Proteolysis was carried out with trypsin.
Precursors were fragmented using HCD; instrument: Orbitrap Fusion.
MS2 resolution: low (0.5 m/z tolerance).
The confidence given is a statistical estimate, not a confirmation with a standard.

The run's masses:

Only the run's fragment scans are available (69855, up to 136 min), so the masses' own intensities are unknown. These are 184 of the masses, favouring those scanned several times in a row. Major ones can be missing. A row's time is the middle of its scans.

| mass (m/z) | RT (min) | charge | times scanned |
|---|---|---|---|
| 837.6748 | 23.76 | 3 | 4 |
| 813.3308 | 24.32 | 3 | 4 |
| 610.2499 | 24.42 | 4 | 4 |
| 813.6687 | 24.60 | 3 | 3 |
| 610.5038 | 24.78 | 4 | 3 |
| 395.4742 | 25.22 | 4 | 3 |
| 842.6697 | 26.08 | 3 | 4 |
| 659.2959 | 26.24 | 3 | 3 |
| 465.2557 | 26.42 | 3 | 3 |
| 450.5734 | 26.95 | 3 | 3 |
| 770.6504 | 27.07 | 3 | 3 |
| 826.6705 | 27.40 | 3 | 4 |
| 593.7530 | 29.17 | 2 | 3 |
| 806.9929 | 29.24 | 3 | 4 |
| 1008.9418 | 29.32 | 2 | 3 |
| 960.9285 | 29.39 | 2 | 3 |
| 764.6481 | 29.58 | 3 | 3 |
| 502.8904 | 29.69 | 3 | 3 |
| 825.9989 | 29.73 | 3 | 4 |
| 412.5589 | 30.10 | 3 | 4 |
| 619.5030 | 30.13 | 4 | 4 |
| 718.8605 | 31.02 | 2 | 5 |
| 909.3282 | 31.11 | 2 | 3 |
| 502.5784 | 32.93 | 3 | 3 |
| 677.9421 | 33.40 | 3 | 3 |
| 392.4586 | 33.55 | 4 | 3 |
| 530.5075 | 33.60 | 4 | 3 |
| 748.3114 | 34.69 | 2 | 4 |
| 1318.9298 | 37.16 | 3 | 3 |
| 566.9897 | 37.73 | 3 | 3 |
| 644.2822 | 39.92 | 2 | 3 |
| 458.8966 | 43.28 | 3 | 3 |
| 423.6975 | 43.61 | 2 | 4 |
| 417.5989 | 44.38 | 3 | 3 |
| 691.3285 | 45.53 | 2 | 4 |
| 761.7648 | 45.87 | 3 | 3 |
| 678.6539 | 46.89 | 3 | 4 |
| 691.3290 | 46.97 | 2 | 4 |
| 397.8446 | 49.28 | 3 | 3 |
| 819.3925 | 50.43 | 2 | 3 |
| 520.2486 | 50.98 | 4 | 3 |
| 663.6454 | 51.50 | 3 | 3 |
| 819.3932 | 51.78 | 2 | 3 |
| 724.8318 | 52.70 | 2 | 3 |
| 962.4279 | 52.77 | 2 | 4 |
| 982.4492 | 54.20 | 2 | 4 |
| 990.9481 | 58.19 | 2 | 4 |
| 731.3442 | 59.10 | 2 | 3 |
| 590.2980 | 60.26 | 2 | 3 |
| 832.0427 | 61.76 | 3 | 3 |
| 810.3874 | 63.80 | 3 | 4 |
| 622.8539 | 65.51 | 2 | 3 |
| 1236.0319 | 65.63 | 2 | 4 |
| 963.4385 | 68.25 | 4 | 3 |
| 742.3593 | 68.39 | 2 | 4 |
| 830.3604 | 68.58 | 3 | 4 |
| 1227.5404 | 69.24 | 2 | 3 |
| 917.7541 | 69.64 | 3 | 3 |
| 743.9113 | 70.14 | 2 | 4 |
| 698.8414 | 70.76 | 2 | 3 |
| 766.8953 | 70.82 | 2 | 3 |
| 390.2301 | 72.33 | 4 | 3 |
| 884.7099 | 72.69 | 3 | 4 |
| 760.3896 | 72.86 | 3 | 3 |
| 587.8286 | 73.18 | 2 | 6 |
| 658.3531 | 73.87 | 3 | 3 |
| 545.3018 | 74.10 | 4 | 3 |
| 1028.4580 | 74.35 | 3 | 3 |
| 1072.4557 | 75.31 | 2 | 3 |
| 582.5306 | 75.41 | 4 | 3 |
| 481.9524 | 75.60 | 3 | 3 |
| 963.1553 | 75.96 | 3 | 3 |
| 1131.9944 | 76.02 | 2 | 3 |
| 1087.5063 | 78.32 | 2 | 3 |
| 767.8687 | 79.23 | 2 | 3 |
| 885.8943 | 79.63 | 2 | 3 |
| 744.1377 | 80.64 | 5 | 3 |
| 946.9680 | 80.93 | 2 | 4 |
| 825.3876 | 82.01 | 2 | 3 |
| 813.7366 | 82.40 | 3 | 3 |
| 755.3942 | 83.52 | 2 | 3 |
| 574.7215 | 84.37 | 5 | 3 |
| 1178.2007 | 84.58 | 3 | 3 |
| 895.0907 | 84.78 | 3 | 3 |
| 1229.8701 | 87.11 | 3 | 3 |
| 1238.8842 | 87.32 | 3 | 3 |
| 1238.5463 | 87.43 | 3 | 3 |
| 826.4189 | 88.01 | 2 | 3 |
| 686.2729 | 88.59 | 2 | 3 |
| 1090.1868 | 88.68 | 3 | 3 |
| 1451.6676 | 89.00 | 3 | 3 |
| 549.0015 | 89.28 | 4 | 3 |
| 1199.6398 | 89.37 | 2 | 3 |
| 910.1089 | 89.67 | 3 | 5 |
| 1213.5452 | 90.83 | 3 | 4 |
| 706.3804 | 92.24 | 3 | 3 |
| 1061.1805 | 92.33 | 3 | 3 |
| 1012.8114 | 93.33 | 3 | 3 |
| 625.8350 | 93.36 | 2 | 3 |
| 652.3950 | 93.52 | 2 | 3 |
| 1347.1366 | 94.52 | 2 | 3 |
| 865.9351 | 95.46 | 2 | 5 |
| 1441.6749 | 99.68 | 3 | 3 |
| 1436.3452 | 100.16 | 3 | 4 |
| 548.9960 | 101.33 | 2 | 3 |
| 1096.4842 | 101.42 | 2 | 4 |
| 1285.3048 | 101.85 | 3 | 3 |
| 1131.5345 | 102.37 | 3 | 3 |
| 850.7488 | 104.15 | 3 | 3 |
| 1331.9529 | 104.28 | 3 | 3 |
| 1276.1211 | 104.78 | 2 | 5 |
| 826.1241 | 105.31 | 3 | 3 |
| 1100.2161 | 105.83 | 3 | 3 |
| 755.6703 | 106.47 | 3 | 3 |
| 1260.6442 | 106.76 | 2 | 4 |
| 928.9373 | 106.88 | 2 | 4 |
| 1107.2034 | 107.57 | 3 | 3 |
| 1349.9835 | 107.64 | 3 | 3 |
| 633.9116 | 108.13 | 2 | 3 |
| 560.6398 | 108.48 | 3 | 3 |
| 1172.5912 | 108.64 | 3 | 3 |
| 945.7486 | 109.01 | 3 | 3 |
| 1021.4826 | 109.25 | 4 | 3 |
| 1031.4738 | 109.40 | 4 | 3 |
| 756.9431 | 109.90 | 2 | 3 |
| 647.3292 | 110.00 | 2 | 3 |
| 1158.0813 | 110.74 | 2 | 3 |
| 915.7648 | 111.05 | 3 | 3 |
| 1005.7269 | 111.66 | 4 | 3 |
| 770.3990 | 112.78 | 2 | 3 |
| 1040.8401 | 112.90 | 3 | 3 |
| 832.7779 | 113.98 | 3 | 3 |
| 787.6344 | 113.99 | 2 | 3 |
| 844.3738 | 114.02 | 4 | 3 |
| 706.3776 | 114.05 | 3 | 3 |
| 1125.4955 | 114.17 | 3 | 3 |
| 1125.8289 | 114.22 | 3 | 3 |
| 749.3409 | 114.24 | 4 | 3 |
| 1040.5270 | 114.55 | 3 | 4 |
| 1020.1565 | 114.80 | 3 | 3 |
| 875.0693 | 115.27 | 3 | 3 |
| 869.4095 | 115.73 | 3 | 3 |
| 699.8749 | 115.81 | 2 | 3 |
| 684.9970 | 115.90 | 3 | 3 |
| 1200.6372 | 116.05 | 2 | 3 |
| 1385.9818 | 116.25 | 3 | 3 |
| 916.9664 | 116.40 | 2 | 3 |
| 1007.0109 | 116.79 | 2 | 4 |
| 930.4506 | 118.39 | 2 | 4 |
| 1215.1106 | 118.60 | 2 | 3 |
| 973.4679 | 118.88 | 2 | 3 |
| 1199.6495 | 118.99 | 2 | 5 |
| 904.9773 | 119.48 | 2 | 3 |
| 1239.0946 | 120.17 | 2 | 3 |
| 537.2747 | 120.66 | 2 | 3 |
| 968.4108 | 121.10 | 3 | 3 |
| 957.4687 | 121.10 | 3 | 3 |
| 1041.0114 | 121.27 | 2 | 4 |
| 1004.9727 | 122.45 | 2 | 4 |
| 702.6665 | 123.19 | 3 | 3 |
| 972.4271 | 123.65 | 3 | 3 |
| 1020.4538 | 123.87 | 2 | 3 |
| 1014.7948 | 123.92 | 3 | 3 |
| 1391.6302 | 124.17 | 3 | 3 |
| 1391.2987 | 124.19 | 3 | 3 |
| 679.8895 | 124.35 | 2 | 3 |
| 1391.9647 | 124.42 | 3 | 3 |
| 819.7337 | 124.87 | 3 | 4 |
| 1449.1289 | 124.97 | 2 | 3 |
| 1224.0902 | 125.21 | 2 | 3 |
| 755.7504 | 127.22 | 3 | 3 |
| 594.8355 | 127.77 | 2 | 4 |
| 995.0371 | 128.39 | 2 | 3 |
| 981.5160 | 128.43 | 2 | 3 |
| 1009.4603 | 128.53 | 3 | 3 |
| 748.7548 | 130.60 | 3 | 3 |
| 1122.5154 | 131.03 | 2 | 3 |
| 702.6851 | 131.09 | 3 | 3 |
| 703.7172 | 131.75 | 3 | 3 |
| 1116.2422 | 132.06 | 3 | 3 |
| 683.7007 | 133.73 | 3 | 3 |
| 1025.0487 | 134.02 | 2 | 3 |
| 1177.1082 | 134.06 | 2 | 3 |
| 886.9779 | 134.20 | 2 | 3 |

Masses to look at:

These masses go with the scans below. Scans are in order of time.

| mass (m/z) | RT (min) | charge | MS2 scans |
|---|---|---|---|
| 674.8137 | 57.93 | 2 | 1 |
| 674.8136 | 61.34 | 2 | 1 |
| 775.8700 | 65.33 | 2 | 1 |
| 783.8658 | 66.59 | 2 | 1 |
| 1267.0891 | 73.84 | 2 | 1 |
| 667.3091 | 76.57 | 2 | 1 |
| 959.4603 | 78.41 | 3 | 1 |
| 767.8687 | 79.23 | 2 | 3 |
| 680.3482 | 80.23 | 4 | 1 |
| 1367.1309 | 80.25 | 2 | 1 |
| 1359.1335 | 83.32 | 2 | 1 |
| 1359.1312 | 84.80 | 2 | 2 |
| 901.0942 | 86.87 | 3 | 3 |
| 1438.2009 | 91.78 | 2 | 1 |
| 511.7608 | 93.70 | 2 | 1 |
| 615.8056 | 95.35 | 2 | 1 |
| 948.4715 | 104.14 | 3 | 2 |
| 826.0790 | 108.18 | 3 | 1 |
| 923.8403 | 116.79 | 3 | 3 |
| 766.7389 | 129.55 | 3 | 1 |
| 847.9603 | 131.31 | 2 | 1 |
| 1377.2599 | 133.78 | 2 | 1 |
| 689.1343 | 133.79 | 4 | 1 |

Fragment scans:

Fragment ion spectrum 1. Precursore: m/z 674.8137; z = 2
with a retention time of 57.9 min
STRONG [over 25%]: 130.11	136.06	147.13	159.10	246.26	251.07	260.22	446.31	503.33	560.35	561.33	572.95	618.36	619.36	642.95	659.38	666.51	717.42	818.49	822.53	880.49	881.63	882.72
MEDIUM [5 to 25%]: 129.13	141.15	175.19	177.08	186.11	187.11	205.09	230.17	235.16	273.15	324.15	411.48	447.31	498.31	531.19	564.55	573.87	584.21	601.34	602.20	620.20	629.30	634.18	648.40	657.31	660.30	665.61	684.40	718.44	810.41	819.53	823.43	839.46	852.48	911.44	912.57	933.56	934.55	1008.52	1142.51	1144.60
Fragment annotation:
| m/z | ion |
|---|---|
| 147.13 | y1+ |
| 260.22 | y2+ |
| 446.31 | y3+ |
| 818.49 | y7+ |
| 1144.60 | y10+ |
| 572.95 | y10++ |
| 601.34 | y11++ |
| 205.09 | b2+ |
| 531.19 | b5+ |
| 129.13 | y1-H2O+ |
| 177.08 | a2+ |
| 503.33 | a5+ |
| 657.31 | b7-H2O+ or y5-NH3+ |
| 159.10 | imm. W |
| 447.31 | y3+ isotope |
| 819.53 | y7+ isotope |
Candidate: M[+15.9949]GPDNGSEVWLK
Match confidence: almost certain

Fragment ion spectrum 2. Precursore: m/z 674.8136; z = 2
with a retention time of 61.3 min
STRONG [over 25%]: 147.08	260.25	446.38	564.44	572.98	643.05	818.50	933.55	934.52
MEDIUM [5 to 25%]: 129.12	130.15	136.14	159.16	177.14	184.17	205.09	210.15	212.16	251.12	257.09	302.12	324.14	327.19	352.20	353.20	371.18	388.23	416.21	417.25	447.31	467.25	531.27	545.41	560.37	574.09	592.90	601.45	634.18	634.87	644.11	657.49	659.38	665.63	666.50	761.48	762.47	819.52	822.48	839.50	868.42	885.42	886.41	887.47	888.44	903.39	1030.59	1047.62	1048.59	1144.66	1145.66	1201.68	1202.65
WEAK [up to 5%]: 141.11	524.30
The same precursor as scan 1, but 3 min later. Recurring here: scan 1's b5+, y1+, y2+, y3+, y7+, y10+, y10++ and y11++.
Fragment annotation:
| m/z | ion |
|---|---|
| 147.08 | y1+ |
| 260.25 | y2+ |
| 446.38 | y3+ |
| 545.41 | y4+ |
| 761.48 | y6+ |
| 818.50 | y7+ |
| 1047.62 | y9+ |
| 524.30 | y9++ |
| 1144.66 | y10+ |
| 572.98 | y10++ |
| 1201.68 | y11+ |
| 601.45 | y11++ |
| 205.09 | b2+ |
| 302.12 | b3+ |
| 531.27 | b5+ |
| 903.39 | b9+ |
| 1202.65 | b11+ |
| 129.12 | y1-H2O+ |
| 130.15 | y1-NH3+ |
| 657.49 | y5-NH3+ |
| 1030.59 | y9-NH3+ |
| 885.42 | b9-H2O+ |
| 177.14 | a2+ |
| 159.16 | imm. W |
| 447.31 | y3+ isotope |
| 762.47 | y6+ isotope |
| 819.52 | y7+ isotope |
| 1048.59 | y9+ isotope |
| 1145.66 | y10+ isotope |
Candidate: M[+15.9949]GPDNGSEVWLK
Match confidence: almost certain

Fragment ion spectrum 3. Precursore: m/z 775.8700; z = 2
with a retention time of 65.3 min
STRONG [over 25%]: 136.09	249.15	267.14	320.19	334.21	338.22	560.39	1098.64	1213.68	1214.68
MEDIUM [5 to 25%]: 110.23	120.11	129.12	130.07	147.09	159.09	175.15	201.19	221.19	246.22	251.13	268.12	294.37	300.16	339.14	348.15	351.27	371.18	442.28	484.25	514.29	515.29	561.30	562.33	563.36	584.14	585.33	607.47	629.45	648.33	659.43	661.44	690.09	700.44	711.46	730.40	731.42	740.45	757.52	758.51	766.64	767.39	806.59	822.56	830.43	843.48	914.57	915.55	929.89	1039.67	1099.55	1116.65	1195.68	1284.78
Fragment annotation:
| m/z | ion |
|---|---|
| 147.09 | y1+ |
| 294.37 | y2+ |
| 351.27 | y3+ |
| 514.29 | y4+ |
| 629.45 | y5+ |
| 730.40 | y6+ |
| 843.48 | y7+ |
| 914.57 | y8+ |
| 1116.65 | y9+ |
| 1213.68 | y10+ |
| 607.47 | y10++ |
| 1284.78 | y11+ |
| 711.46 | y12++ |
| 267.14 | b2+ |
| 338.22 | b3+ |
| 129.12 | y1-H2O+ |
| 334.21 | y3-NH3+ |
| 1195.68 | y10-H2O+ |
| 249.15 | b2-H2O+ |
| 320.19 | b3-H2O+ |
| 110.23 | imm. H |
| 120.11 | imm. F |
| 136.09 | imm. Y |
| 515.29 | y4+ isotope |
| 731.42 | y6+ isotope |
| 915.55 | y8+ isotope |
| 1214.68 | y10+ isotope |
Candidate: EHAPW[+15.9949]ALTDYGFK
Match confidence: more likely than not

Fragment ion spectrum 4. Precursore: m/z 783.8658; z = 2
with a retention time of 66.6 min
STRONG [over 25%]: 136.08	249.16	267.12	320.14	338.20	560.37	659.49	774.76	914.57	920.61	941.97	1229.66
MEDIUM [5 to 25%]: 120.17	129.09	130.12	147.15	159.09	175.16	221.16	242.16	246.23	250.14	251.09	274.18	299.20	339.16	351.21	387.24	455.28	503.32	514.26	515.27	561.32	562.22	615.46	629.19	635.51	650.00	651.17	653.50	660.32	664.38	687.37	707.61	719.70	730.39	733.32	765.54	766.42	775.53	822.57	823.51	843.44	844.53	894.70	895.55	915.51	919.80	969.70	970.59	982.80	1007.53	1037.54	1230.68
Fragment annotation:
| m/z | ion |
|---|---|
| 147.15 | y1+ |
| 351.21 | y3+ |
| 514.26 | y4+ |
| 629.19 | y5+ |
| 730.39 | y6+ |
| 843.44 | y7+ |
| 914.57 | y8+ |
| 1229.66 | y10+ |
| 615.46 | y10++ |
| 267.12 | b2+ |
| 338.20 | b3+ |
| 129.09 | y1-H2O+ |
| 249.16 | b2-H2O+ |
| 320.14 | b3-H2O+ |
| 774.76 | parent-H2O++ |
| 120.17 | imm. F |
| 136.08 | imm. Y |
| 915.51 | y8+ isotope |
| 1230.68 | y10+ isotope |
Candidate: EHAPW[+31.9898]ALTDYGFK
Match confidence: highly likely

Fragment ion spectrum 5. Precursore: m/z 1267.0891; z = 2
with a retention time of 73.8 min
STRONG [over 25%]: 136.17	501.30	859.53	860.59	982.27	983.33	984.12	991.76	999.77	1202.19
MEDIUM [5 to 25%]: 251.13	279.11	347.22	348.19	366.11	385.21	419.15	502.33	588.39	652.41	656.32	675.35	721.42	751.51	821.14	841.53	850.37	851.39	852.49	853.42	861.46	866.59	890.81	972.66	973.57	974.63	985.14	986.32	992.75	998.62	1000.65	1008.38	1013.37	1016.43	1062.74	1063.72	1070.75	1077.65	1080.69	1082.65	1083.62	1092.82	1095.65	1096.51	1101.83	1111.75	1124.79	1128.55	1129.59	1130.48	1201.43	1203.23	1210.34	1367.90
Fragment annotation:
| m/z | ion |
|---|---|
| 347.22 | y3+ |
| 501.30 | y5+ |
| 588.39 | y6+ |
| 675.35 | y7+ |
| 859.53 | y9+ |
| 972.66 | y10+ |
| 999.77 | y19++ |
| 1092.82 | y21++ |
| 721.42 | b7+ |
| 850.37 | b8+ |
| 1013.37 | b9+ |
| 1128.55 | b10+ |
| 1082.65 | y11-H2O+ |
| 1083.62 | y11-NH3+ or y21-H2O++ |
| 136.17 | imm. Y |
| 502.33 | y5+ isotope |
| 851.39 | b8+ isotope |
| 860.59 | y9+ isotope |
| 973.57 | y10+ isotope |
| 1129.59 | b10+ isotope |
Candidate: FSDADGKEYDFGTQLPSSSPGSLK
Match confidence: almost certain

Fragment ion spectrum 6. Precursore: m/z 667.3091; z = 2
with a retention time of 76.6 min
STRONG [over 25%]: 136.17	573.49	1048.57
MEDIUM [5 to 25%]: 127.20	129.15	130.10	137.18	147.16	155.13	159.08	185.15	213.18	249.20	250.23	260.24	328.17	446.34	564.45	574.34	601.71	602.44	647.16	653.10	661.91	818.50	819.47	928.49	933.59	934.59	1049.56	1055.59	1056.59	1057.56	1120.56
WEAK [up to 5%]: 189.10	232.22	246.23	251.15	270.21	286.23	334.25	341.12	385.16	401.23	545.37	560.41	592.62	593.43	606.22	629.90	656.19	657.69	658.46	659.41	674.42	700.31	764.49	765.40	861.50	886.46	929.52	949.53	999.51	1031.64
Compared with scan 2, the neutral mass is about 15.01 Da lighter. The peaks in common include that scan's y1+, y2+, y3+, y4+, y7+ and y11++.
Fragment annotation:
| m/z | ion |
|---|---|
| 147.16 | y1+ |
| 260.24 | y2+ |
| 446.34 | y3+ |
| 545.37 | y4+ |
| 674.42 | y5+ |
| 818.50 | y7+ |
| 933.59 | y8+ |
| 1048.57 | y9+ |
| 573.49 | y10++ |
| 601.71 | y11++ |
| 189.10 | b2+ |
| 286.23 | b3+ |
| 401.23 | b4+ |
| 129.15 | y1-H2O+ |
| 1056.59 | b10-H2O+ |
| 159.08 | imm. W |
| 819.47 | y7+ isotope |
| 934.59 | y8+ isotope |
| 1049.56 | y9+ isotope |
| 1057.56 | b10-H2O+ isotope |
Candidate: MGPDN[+0.9840]GSEVWLK
Match confidence: more likely than not

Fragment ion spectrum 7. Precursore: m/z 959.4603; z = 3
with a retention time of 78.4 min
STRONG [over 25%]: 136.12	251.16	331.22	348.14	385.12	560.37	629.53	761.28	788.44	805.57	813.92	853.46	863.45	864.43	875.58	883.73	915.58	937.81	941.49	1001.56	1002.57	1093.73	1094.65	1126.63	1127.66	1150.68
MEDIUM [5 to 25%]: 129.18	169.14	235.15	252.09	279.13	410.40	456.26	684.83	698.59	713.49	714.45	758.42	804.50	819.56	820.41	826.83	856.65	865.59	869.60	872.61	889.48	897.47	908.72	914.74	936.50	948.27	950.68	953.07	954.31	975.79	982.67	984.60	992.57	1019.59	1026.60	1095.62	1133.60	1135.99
Fragment annotation:
| m/z | ion |
|---|---|
| 348.14 | y3+ |
| 1001.56 | y9+ |
| 1026.60 | b12+ |
| 872.61 | b19++ |
| 129.18 | y1-H2O+ |
| 331.22 | y3-NH3+ |
| 984.60 | y9-NH3+ |
| 714.45 | b16-H2O++ |
| 863.45 | b19-H2O++ |
| 629.53 | b14++ or b8+ |
Candidate: GPVGSGSSGINIQCSTIGQMPNNQSINSK via the M+1 peak
Match confidence: about even
Close rivals: GPVGSGSSGINIQCSTIGQMPNN[+0.9840]QSINSK (less likely)
Deamidation and a 13C precursor both add about 1 Da.

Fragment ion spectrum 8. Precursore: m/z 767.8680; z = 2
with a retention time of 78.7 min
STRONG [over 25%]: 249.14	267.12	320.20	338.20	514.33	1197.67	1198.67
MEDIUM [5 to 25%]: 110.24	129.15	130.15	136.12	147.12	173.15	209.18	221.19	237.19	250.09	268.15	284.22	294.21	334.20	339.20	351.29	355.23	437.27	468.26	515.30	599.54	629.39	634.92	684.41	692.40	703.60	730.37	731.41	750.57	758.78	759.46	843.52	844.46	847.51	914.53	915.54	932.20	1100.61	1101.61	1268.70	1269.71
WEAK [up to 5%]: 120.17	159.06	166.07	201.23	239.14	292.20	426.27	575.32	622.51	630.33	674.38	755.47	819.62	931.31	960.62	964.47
Compared with scan 4, this peptide measures about 32.00 Da lighter. The peaks in common include scan 4's b3+, y1+, y3+, y4+, y5+, y6+, y7+ and y8+. Shifted by that mass, divided by the ion's charge: scan 4's y10+ to 1197.67, y10++ to 599.54.
Fragment annotation:
| m/z | ion |
|---|---|
| 147.12 | y1+ |
| 294.21 | y2+ |
| 351.29 | y3+ |
| 514.33 | y4+ |
| 629.39 | y5+ |
| 730.37 | y6+ |
| 843.52 | y7+ |
| 914.53 | y8+ |
| 1100.61 | y9+ |
| 1197.67 | y10+ |
| 599.54 | y10++ |
| 1268.70 | y11+ |
| 634.92 | y11++ |
| 703.60 | y12++ |
| 267.12 | b2+ |
| 338.20 | b3+ |
| 692.40 | b6+ |
| 129.15 | y1-H2O+ |
| 334.20 | y3-NH3+ |
| 249.14 | b2-H2O+ |
| 320.20 | b3-H2O+ |
| 674.38 | b6-H2O+ |
| 239.14 | a2+ |
| 758.78 | parent-H2O++ |
| 110.24 | imm. H |
| 120.17 | imm. F |
| 136.12 | imm. Y |
| 159.06 | imm. W |
| 515.30 | y4+ isotope |
| 630.33 | y5+ isotope |
| 731.41 | y6+ isotope |
| 844.46 | y7+ isotope |
| 915.54 | y8+ isotope |
| 1101.61 | y9+ isotope |
| 1198.67 | y10+ isotope |
| 1269.71 | y11+ isotope |
Candidate: EHAPWALTDYGFK
Match confidence: almost certain

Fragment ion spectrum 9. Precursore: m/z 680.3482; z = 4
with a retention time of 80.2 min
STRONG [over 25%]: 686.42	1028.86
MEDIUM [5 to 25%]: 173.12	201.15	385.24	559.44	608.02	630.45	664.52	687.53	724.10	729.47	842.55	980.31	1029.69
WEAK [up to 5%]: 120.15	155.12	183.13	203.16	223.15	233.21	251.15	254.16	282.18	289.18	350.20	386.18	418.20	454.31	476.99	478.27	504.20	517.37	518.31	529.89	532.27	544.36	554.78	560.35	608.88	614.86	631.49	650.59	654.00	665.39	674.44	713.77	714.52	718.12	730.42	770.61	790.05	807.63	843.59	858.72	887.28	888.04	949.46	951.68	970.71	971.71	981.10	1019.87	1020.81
Fragment annotation:
| m/z | ion |
|---|---|
| 289.18 | y3+ |
| 418.20 | y4+ |
| 517.37 | y5+ |
| 630.45 | y6+ |
| 729.47 | y7+ |
| 842.55 | y8+ |
| 970.71 | y9+ |
| 790.05 | y14++ |
| 1028.86 | y19++ |
| 686.42 | y19+++ |
| 724.10 | y20+++ |
| 201.15 | b2+ |
| 183.13 | b2-H2O+ |
| 282.18 | b3-H2O+ |
| 385.24 | b4-H2O+ |
| 532.27 | b5-H2O+ |
| 173.12 | a2+ |
| 120.15 | imm. F |
| 386.18 | b4-H2O+ isotope |
| 631.49 | y6+ isotope |
| 843.59 | y8+ isotope |
Candidate: EAVCFIPGEGHTLQEHQIVLVEGGR
Match confidence: highly likely

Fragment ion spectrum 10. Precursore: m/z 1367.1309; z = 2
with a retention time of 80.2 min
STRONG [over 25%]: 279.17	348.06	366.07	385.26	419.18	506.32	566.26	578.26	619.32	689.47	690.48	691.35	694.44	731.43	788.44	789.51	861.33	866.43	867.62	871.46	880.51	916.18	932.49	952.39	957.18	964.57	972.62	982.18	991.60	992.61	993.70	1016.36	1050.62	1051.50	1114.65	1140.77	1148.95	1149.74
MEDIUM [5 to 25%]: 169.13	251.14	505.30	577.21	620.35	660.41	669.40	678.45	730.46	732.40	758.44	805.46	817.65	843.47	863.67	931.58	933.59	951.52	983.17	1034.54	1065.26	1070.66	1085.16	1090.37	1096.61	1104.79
Fragment annotation:
| m/z | ion |
|---|---|
| 566.26 | y4+ |
| 694.44 | y5+ |
| 880.51 | y6+ |
| 951.52 | y7+ |
| 1050.62 | y8+ |
| 957.18 | y17++ |
| 1065.26 | y19++ |
| 279.17 | b2+ |
| 366.07 | b3+ |
| 348.06 | b3-H2O+ |
| 419.18 | b4-H2O+ |
| 251.14 | a2+ |
| 506.32 | a5+ |
| 577.21 | a6+ |
| 678.45 | a7+ |
Candidate: YDSAPATDGSGTALGW[+31.9898]TVAWKNNYR
Match confidence: less likely

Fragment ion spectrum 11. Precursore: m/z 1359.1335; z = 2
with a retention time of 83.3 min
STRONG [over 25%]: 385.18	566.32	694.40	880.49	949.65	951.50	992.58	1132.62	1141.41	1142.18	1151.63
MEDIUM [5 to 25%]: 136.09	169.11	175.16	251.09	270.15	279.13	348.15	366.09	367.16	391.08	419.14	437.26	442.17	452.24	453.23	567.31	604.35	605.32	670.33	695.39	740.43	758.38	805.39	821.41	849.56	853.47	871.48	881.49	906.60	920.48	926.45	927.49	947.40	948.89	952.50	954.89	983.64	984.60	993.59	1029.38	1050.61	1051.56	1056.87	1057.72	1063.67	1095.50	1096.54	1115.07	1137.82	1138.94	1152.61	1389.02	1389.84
Fragment annotation:
| m/z | ion |
|---|---|
| 175.16 | y1+ |
| 452.24 | y3+ |
| 566.32 | y4+ |
| 694.40 | y5+ |
| 880.49 | y6+ |
| 951.50 | y7+ |
| 1050.61 | y8+ |
| 1151.63 | y9+ |
| 920.48 | y16++ |
| 1141.41 | y21++ |
| 279.13 | b2+ |
| 366.09 | b3+ |
| 437.26 | b4+ |
| 605.32 | b6+ |
| 821.41 | b8+ |
| 348.15 | b3-H2O+ |
| 419.14 | b4-H2O+ |
| 947.40 | b10-H2O+ |
| 251.09 | a2+ |
| 1095.50 | a12+ |
| 567.31 | y4+ isotope |
| 695.39 | y5+ isotope |
| 881.49 | y6+ isotope |
| 952.50 | y7+ isotope |
| 1051.56 | y8+ isotope |
| 1152.61 | y9+ isotope |
Candidate: YDSAPATDGSGTALGW[+15.9949]TVAWKNNYR
Match confidence: more likely than not

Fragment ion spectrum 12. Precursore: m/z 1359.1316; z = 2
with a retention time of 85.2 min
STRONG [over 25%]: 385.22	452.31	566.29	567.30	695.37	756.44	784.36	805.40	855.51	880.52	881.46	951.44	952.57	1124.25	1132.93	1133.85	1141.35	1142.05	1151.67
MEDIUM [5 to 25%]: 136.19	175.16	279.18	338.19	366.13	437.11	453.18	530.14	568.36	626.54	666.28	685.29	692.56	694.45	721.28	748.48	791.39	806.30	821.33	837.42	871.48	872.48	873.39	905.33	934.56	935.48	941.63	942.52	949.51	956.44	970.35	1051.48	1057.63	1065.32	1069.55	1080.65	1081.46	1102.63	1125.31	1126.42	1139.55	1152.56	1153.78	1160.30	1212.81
Fragment annotation:
| m/z | ion |
|---|---|
| 175.16 | y1+ |
| 452.31 | y3+ |
| 566.29 | y4+ |
| 694.45 | y5+ |
| 880.52 | y6+ |
| 951.44 | y7+ |
| 1151.67 | y9+ |
| 1141.35 | y21++ |
| 279.18 | b2+ |
| 366.13 | b3+ |
| 437.11 | b4+ |
| 821.33 | b8+ |
| 1133.85 | b22++ |
| 934.56 | y7-NH3+ |
| 338.19 | a3+ or y2+ |
| 453.18 | y3+ isotope |
| 881.46 | y6+ isotope |
| 952.57 | y7+ isotope |
| 1152.56 | y9+ isotope |
Candidate: YDSAPATDGSGTALGW[+15.9949]TVAWKNNYR
Match confidence: about even
Close rivals: YDSAP[+15.9949]ATDGSGTALGWTVAWKNNYR (less likely)
Same sequence; the site is what is uncertain.

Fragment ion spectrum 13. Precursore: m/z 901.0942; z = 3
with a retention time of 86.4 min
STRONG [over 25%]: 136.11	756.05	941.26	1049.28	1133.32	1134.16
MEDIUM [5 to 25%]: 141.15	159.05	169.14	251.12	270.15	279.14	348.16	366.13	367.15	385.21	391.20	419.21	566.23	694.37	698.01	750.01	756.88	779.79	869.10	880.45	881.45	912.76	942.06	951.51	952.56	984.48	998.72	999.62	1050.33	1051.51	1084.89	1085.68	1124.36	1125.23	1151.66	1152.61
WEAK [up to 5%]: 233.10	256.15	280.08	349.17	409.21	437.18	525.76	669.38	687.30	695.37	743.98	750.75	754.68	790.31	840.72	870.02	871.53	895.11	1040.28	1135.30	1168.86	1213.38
Fragment annotation:
| m/z | ion |
|---|---|
| 566.23 | y4+ |
| 694.37 | y5+ |
| 880.45 | y6+ |
| 951.51 | y7+ |
| 525.76 | y8++ |
| 1151.66 | y9+ |
| 669.38 | y10++ |
| 698.01 | y11++ |
| 754.68 | y12++ |
| 869.10 | y15++ |
| 912.76 | y16++ |
| 941.26 | y17++ |
| 998.72 | y18++ |
| 1049.28 | y19++ |
| 1084.89 | y20++ |
| 1133.32 | y21++ |
| 756.05 | y21+++ |
| 1168.86 | y22++ |
| 779.79 | y22+++ |
| 279.14 | b2+ |
| 366.13 | b3+ |
| 437.18 | b4+ |
| 348.16 | b3-H2O+ |
| 419.21 | b4-H2O+ |
| 251.12 | a2+ |
| 409.21 | a4+ |
| 136.11 | imm. Y |
| 159.05 | imm. W |
| 367.15 | b3+ isotope |
| 695.37 | y5+ isotope |
| 881.45 | y6+ isotope |
| 952.56 | y7+ isotope |
| 1152.61 | y9+ isotope |
Candidate: YDSAPATDGSGTALGWTVAWKNNYR
Match confidence: almost certain

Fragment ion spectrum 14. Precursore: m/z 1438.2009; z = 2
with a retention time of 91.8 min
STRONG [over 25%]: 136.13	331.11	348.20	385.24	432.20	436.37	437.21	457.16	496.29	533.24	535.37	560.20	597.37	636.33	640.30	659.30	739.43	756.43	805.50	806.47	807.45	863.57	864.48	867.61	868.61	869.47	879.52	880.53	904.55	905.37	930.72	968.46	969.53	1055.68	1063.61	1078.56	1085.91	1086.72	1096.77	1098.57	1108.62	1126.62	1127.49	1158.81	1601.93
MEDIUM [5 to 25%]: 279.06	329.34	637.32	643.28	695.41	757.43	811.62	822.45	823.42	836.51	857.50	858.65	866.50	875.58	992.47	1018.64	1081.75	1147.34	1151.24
Fragment annotation:
| m/z | ion |
|---|---|
| 436.37 | y3+ |
| 535.37 | y4+ |
| 636.33 | y5+ |
| 822.45 | y6+ |
| 879.52 | y7+ |
| 992.47 | y8+ |
| 1063.61 | y9+ |
| 875.58 | y17++ |
| 968.46 | b8+ |
| 1055.68 | b9+ |
| 1126.62 | b10+ |
| 866.50 | y17-H2O++ |
| 836.51 | b7-NH3+ |
| 1108.62 | b10-H2O+ |
| 348.20 | a3+ |
| 1098.57 | a10+ |
| 637.32 | y5+ isotope |
| 880.53 | y7+ isotope |
| 1127.49 | b10+ isotope |
Candidate: YVLTGRYDSAPATDGSGTALGWTVAW[+31.9898]K
Match confidence: less likely

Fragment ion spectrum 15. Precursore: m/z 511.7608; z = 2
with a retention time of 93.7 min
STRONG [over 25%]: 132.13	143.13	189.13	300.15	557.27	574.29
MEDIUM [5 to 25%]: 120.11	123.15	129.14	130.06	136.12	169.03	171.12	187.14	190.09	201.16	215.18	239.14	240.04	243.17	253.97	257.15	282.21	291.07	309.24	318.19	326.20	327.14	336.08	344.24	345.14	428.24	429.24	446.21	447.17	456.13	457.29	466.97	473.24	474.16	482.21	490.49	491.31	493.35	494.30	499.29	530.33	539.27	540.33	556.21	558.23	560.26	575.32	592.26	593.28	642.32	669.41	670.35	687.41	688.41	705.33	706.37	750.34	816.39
Fragment annotation:
| m/z | ion |
|---|---|
| 132.13 | y1+ |
| 189.13 | y2+ |
| 318.19 | y3+ |
| 257.15 | b2+ |
| 344.24 | b3+ |
| 491.31 | b4+ |
| 592.26 | b5+ |
| 705.33 | b6+ |
| 171.12 | y2-H2O+ |
| 300.15 | y3-H2O+ |
| 239.14 | b2-H2O+ |
| 240.04 | b2-NH3+ |
| 326.20 | b3-H2O+ |
| 327.14 | b3-NH3+ |
| 473.24 | b4-H2O+ |
| 574.29 | b5-H2O+ |
| 687.41 | b6-H2O+ |
| 688.41 | b6-NH3+ |
| 816.39 | b7-H2O+ |
| 120.11 | imm. F |
| 593.28 | b5+ isotope |
Candidate: QQSFTIEGL
Match confidence: almost certain

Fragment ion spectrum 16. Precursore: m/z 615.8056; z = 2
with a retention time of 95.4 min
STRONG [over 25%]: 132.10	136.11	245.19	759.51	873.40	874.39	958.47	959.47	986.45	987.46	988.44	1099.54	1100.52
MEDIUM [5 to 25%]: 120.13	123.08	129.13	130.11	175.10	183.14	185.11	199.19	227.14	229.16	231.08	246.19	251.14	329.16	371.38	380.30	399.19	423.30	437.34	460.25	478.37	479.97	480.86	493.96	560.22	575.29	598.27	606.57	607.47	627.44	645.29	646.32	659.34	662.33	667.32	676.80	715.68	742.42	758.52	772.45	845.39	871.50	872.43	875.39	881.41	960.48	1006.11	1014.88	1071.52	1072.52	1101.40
Fragment annotation:
| m/z | ion |
|---|---|
| 132.10 | y1+ |
| 245.19 | y2+ |
| 871.50 | y7+ |
| 231.08 | b2+ |
| 645.29 | b5+ |
| 873.40 | b7+ |
| 437.34 | b7++ |
| 986.45 | b8+ |
| 1099.54 | b9+ |
| 227.14 | y2-H2O+ |
| 627.44 | b5-H2O+ |
| 845.39 | a7+ |
| 1071.52 | a9+ |
| 742.42 | y6+ or b6+ |
| 874.39 | b7+ isotope |
| 1100.52 | b9+ isotope |
Candidate: DDEERPMILI
Match confidence: almost certain

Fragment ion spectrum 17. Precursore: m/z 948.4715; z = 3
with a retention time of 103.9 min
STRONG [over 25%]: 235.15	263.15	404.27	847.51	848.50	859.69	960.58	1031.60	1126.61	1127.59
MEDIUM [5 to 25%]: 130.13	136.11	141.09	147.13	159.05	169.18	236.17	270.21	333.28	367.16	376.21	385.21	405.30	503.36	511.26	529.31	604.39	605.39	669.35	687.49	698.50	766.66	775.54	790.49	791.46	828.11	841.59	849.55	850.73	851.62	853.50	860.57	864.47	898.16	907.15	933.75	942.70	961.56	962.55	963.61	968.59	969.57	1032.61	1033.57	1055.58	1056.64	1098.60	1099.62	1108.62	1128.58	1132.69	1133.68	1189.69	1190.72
Fragment annotation:
| m/z | ion |
|---|---|
| 147.13 | y1+ |
| 333.28 | y2+ |
| 404.27 | y3+ |
| 503.36 | y4+ |
| 604.39 | y5+ |
| 790.49 | y6+ |
| 847.51 | y7+ |
| 960.58 | y8+ |
| 1031.60 | y9+ |
| 1132.69 | y10+ |
| 1189.69 | y11+ |
| 859.69 | y17++ |
| 263.15 | b2+ |
| 376.21 | b3+ |
| 853.50 | b7+ |
| 968.59 | b8+ |
| 1055.58 | b9+ |
| 1126.61 | b10+ |
| 698.50 | b13++ |
| 828.11 | b16++ |
| 907.15 | b18++ |
| 130.13 | y1-NH3+ |
| 766.66 | y15-H2O++ |
| 1108.62 | b10-H2O+ |
| 898.16 | b18-H2O++ |
| 235.15 | a2+ |
| 1098.60 | a10+ |
| 136.11 | imm. Y |
| 159.05 | imm. W |
| 405.30 | y3+ isotope |
| 605.39 | y5+ isotope |
| 791.46 | y6+ isotope |
| 848.50 | y7+ isotope |
| 961.56 | y8+ isotope |
| 969.57 | b8+ isotope |
| 1056.64 | b9+ isotope |
| 1127.59 | b10+ isotope |
| 1133.68 | y10+ isotope |
| 1190.72 | y11+ isotope |
Candidate: YVLTGRYDSAPATDGSGTALGWTVAWK
Match confidence: almost certain

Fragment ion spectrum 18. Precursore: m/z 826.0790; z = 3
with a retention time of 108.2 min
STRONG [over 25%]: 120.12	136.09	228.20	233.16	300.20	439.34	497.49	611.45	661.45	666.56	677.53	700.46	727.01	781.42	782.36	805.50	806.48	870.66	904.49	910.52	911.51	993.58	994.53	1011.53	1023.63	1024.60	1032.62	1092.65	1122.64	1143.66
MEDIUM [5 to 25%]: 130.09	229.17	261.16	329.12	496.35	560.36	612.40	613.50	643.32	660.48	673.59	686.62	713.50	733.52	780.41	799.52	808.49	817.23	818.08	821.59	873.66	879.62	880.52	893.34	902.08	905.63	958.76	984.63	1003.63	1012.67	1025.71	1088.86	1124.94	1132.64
Fragment annotation:
| m/z | ion |
|---|---|
| 439.34 | y3+ |
| 666.56 | y5+ |
| 781.42 | y6+ |
| 910.52 | y7+ |
| 1023.63 | y8+ |
| 1122.64 | y9+ |
| 873.66 | y15++ |
| 902.08 | y16++ |
| 958.76 | y17++ |
| 1088.86 | y19++ |
| 782.36 | y21+++ |
| 300.20 | b3+ |
| 560.36 | b5+ |
| 673.59 | b6+ |
| 1011.53 | b10+ |
| 677.53 | b13++ |
| 727.01 | b14++ |
| 993.58 | b10-H2O+ |
| 611.45 | b12-H2O++ |
| 120.12 | imm. F |
| 136.09 | imm. Y |
| 911.51 | y7+ isotope |
| 994.53 | b10-H2O+ isotope |
| 1012.67 | b10+ isotope |
| 1024.60 | y8+ isotope |
Candidate: MPALFLGHGSPMNVLEDNLYTR via the M+1 peak
Match confidence: highly likely

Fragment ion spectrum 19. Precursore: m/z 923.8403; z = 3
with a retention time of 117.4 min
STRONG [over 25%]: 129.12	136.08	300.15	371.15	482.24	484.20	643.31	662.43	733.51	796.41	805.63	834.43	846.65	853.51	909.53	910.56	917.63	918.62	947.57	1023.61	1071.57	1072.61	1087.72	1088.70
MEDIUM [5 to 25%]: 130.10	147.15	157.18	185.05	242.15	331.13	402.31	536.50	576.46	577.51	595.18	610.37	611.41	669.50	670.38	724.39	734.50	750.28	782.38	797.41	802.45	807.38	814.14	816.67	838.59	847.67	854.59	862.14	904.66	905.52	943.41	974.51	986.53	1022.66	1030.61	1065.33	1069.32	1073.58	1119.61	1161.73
Fragment annotation:
| m/z | ion |
|---|---|
| 147.15 | y1+ |
| 402.31 | y4+ |
| 662.43 | y6+ |
| 733.51 | y7+ |
| 846.65 | y8+ |
| 917.63 | y9+ |
| 1030.61 | y10+ |
| 1087.72 | y11+ |
| 300.15 | b3+ |
| 796.41 | b8+ |
| 909.53 | b9+ |
| 1022.66 | b10+ |
| 576.46 | b11++ |
| 129.12 | y1-H2O+ |
| 797.41 | b8+ isotope |
| 847.67 | y8+ isotope |
| 918.62 | y9+ isotope |
| 1088.70 | y11+ isotope |
Candidate: GEIKPGDVLIEATSGNTGIALAM[+15.9949]IAALK
Match confidence: almost certain

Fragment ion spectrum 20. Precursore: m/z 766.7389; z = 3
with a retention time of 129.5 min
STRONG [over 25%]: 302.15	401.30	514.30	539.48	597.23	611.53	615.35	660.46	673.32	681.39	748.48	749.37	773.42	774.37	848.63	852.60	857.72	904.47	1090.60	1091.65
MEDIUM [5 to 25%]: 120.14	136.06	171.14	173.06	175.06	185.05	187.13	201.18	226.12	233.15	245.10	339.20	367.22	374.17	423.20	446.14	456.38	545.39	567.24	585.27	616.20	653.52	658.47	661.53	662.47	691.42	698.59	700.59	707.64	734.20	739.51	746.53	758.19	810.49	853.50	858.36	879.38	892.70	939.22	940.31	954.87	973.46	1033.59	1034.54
Fragment annotation:
| m/z | ion |
|---|---|
| 175.06 | y1+ |
| 545.39 | y4+ |
| 660.46 | y5+ |
| 773.42 | y6+ |
| 904.47 | y7+ |
| 1033.59 | y8+ |
| 1090.60 | y9+ |
| 857.72 | y16++ |
| 302.15 | b3+ |
| 401.30 | b4+ |
| 514.30 | b5+ |
| 739.51 | b8+ |
| 852.60 | b9+ |
| 539.48 | b12-H2O++ |
| 661.53 | y5+ isotope |
| 774.37 | y6+ isotope |
| 853.50 | b9+ isotope |
| 1034.54 | y8+ isotope |
| 1091.65 | y9+ isotope |
Candidate: TAEVIAPGLVSGIGEMIDEQLR
Match confidence: almost certain

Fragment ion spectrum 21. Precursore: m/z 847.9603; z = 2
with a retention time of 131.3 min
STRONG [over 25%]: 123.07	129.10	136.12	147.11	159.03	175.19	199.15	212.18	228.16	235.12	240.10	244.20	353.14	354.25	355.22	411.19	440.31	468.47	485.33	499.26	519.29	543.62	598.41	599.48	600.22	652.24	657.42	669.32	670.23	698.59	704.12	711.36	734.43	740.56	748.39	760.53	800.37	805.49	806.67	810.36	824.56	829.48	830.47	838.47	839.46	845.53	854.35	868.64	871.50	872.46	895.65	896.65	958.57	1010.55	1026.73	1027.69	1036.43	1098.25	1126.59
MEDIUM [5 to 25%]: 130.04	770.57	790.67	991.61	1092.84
Fragment annotation:
| m/z | ion |
|---|---|
| 147.11 | y1+ |
| 244.20 | y2+ |
| 485.33 | y4+ |
| 598.41 | y5+ |
| 711.36 | y6+ |
| 824.56 | y7+ |
| 895.65 | y8+ |
| 1026.73 | y9+ |
| 240.10 | b2+ |
| 353.14 | b3+ |
| 440.31 | b4+ |
| 669.32 | b6+ |
| 800.37 | b7+ |
| 871.50 | b8+ |
| 129.10 | y1-H2O+ |
| 652.24 | b6-NH3+ |
| 854.35 | b8-NH3+ |
| 212.18 | a2+ |
| 838.47 | parent-H2O++ |
| 599.48 | y5+ isotope |
| 670.23 | b6+ isotope |
| 872.46 | b8+ isotope |
| 896.65 | y8+ isotope |
| 1027.69 | y9+ isotope |
Candidate: [-17.0265]-QQLSNDMALILLQPK
Match confidence: almost certain

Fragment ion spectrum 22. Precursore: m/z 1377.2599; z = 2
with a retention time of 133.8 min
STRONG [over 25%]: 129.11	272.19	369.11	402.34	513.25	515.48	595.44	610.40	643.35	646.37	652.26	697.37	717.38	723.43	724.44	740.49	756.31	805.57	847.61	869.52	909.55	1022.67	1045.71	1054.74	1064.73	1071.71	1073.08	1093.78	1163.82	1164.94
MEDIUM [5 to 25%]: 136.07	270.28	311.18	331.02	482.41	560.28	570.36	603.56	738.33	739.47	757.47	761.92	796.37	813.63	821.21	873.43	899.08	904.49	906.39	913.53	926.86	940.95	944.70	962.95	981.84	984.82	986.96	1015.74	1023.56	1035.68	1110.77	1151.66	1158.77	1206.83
Compared with scan 19, this peptide measures about 15.99 Da lighter. Shared peaks include that scan's b8+, b9+, b10+ and y4+. Shifted by that mass: that scan's y6+ to 646.37, y7+ to 717.38, y11+ to 1071.71.
Fragment annotation:
| m/z | ion |
|---|---|
| 402.34 | y4+ |
| 515.48 | y5+ |
| 646.37 | y6+ |
| 717.38 | y7+ |
| 1071.71 | y11+ |
| 1163.82 | y24++ |
| 697.37 | b7+ |
| 796.37 | b8+ |
| 909.55 | b9+ |
| 1022.67 | b10+ |
| 1151.66 | b11+ |
| 129.11 | y1-H2O+ |
| 813.63 | y8-NH3+ |
| 272.19 | a3+ |
| 1023.56 | b10+ isotope |
Candidate: GEIKPGDVLIEATSGNTGIALAMIAALK
Match confidence: almost certain

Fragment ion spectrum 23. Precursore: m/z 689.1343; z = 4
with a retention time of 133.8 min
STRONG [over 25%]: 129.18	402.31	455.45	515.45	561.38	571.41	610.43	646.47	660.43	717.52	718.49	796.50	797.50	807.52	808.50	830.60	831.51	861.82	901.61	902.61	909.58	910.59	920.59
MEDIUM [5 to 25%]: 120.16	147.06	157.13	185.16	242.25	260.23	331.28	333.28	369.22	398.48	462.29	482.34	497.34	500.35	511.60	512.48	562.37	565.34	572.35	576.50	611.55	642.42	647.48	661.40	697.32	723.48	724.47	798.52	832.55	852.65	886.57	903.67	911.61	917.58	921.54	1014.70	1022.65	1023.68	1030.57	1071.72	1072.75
Same neutral mass as scan 22, in a different charge state and at about the same time. Recurring here: that scan's b8+, b9+, b10+, y4+, y5+, y6+, y7+ and y11+.
Fragment annotation:
| m/z | ion |
|---|---|
| 147.06 | y1+ |
| 260.23 | y2+ |
| 331.28 | y3+ |
| 402.31 | y4+ |
| 515.45 | y5+ |
| 646.47 | y6+ |
| 717.52 | y7+ |
| 830.60 | y8+ |
| 901.61 | y9+ |
| 1014.70 | y10+ |
| 1071.72 | y11+ |
| 796.50 | b8+ |
| 909.58 | b9+ |
| 455.45 | b9++ |
| 1022.65 | b10+ |
| 576.50 | b11++ |
| 129.18 | y1-H2O+ |
| 242.25 | y2-H2O+ |
| 565.34 | b6-NH3+ |
| 497.34 | a5+ or y5-H2O+ |
| 647.48 | y6+ isotope |
| 718.49 | y7+ isotope |
| 797.50 | b8+ isotope |
| 831.51 | y8+ isotope |
| 902.61 | y9+ isotope |
| 910.59 | b9+ isotope |
Candidate: GEIKPGDVLIEATSGNTGIALAMIAALK
Match confidence: almost certain

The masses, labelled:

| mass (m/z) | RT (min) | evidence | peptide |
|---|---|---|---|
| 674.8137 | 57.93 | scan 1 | M[+15.9949]GPDNGSEVWLK |
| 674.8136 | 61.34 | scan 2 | M[+15.9949]GPDNGSEVWLK |
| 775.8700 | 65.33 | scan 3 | EHAPW[+15.9949]ALTDYGFK (uncertain) |
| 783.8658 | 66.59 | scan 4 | EHAPW[+31.9898]ALTDYGFK |
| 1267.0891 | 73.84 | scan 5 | FSDADGKEYDFGTQLPSSSPGSLK |
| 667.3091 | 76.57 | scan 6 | MGPDN[+0.9840]GSEVWLK (uncertain) |
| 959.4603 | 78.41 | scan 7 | GPVGSGSSGINIQCSTIGQMPNNQSINSK via the M+1 peak (only a guess) |
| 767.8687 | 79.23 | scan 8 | EHAPWALTDYGFK |
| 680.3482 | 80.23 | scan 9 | EAVCFIPGEGHTLQEHQIVLVEGGR |
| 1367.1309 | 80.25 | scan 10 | YDSAPATDGSGTALGW[+31.9898]TVAWKNNYR (only a guess) |
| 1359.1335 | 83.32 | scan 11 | YDSAPATDGSGTALGW[+15.9949]TVAWKNNYR (uncertain) |
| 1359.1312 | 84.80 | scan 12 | YDSAPATDGSGTALGW[+15.9949]TVAWKNNYR (only a guess) |
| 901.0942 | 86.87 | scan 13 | YDSAPATDGSGTALGWTVAWKNNYR |
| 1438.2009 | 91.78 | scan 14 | YVLTGRYDSAPATDGSGTALGWTVAW[+31.9898]K (only a guess) |
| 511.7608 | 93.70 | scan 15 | QQSFTIEGL |
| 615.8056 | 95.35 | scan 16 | DDEERPMILI |
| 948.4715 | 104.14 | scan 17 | YVLTGRYDSAPATDGSGTALGWTVAWK |
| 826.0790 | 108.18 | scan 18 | MPALFLGHGSPMNVLEDNLYTR via the M+1 peak |
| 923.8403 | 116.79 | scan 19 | GEIKPGDVLIEATSGNTGIALAM[+15.9949]IAALK |
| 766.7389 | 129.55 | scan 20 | TAEVIAPGLVSGIGEMIDEQLR |
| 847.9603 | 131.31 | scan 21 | [-17.0265]-QQLSNDMALILLQPK |
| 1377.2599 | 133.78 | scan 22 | GEIKPGDVLIEATSGNTGIALAMIAALK |
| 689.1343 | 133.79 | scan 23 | GEIKPGDVLIEATSGNTGIALAMIAALK |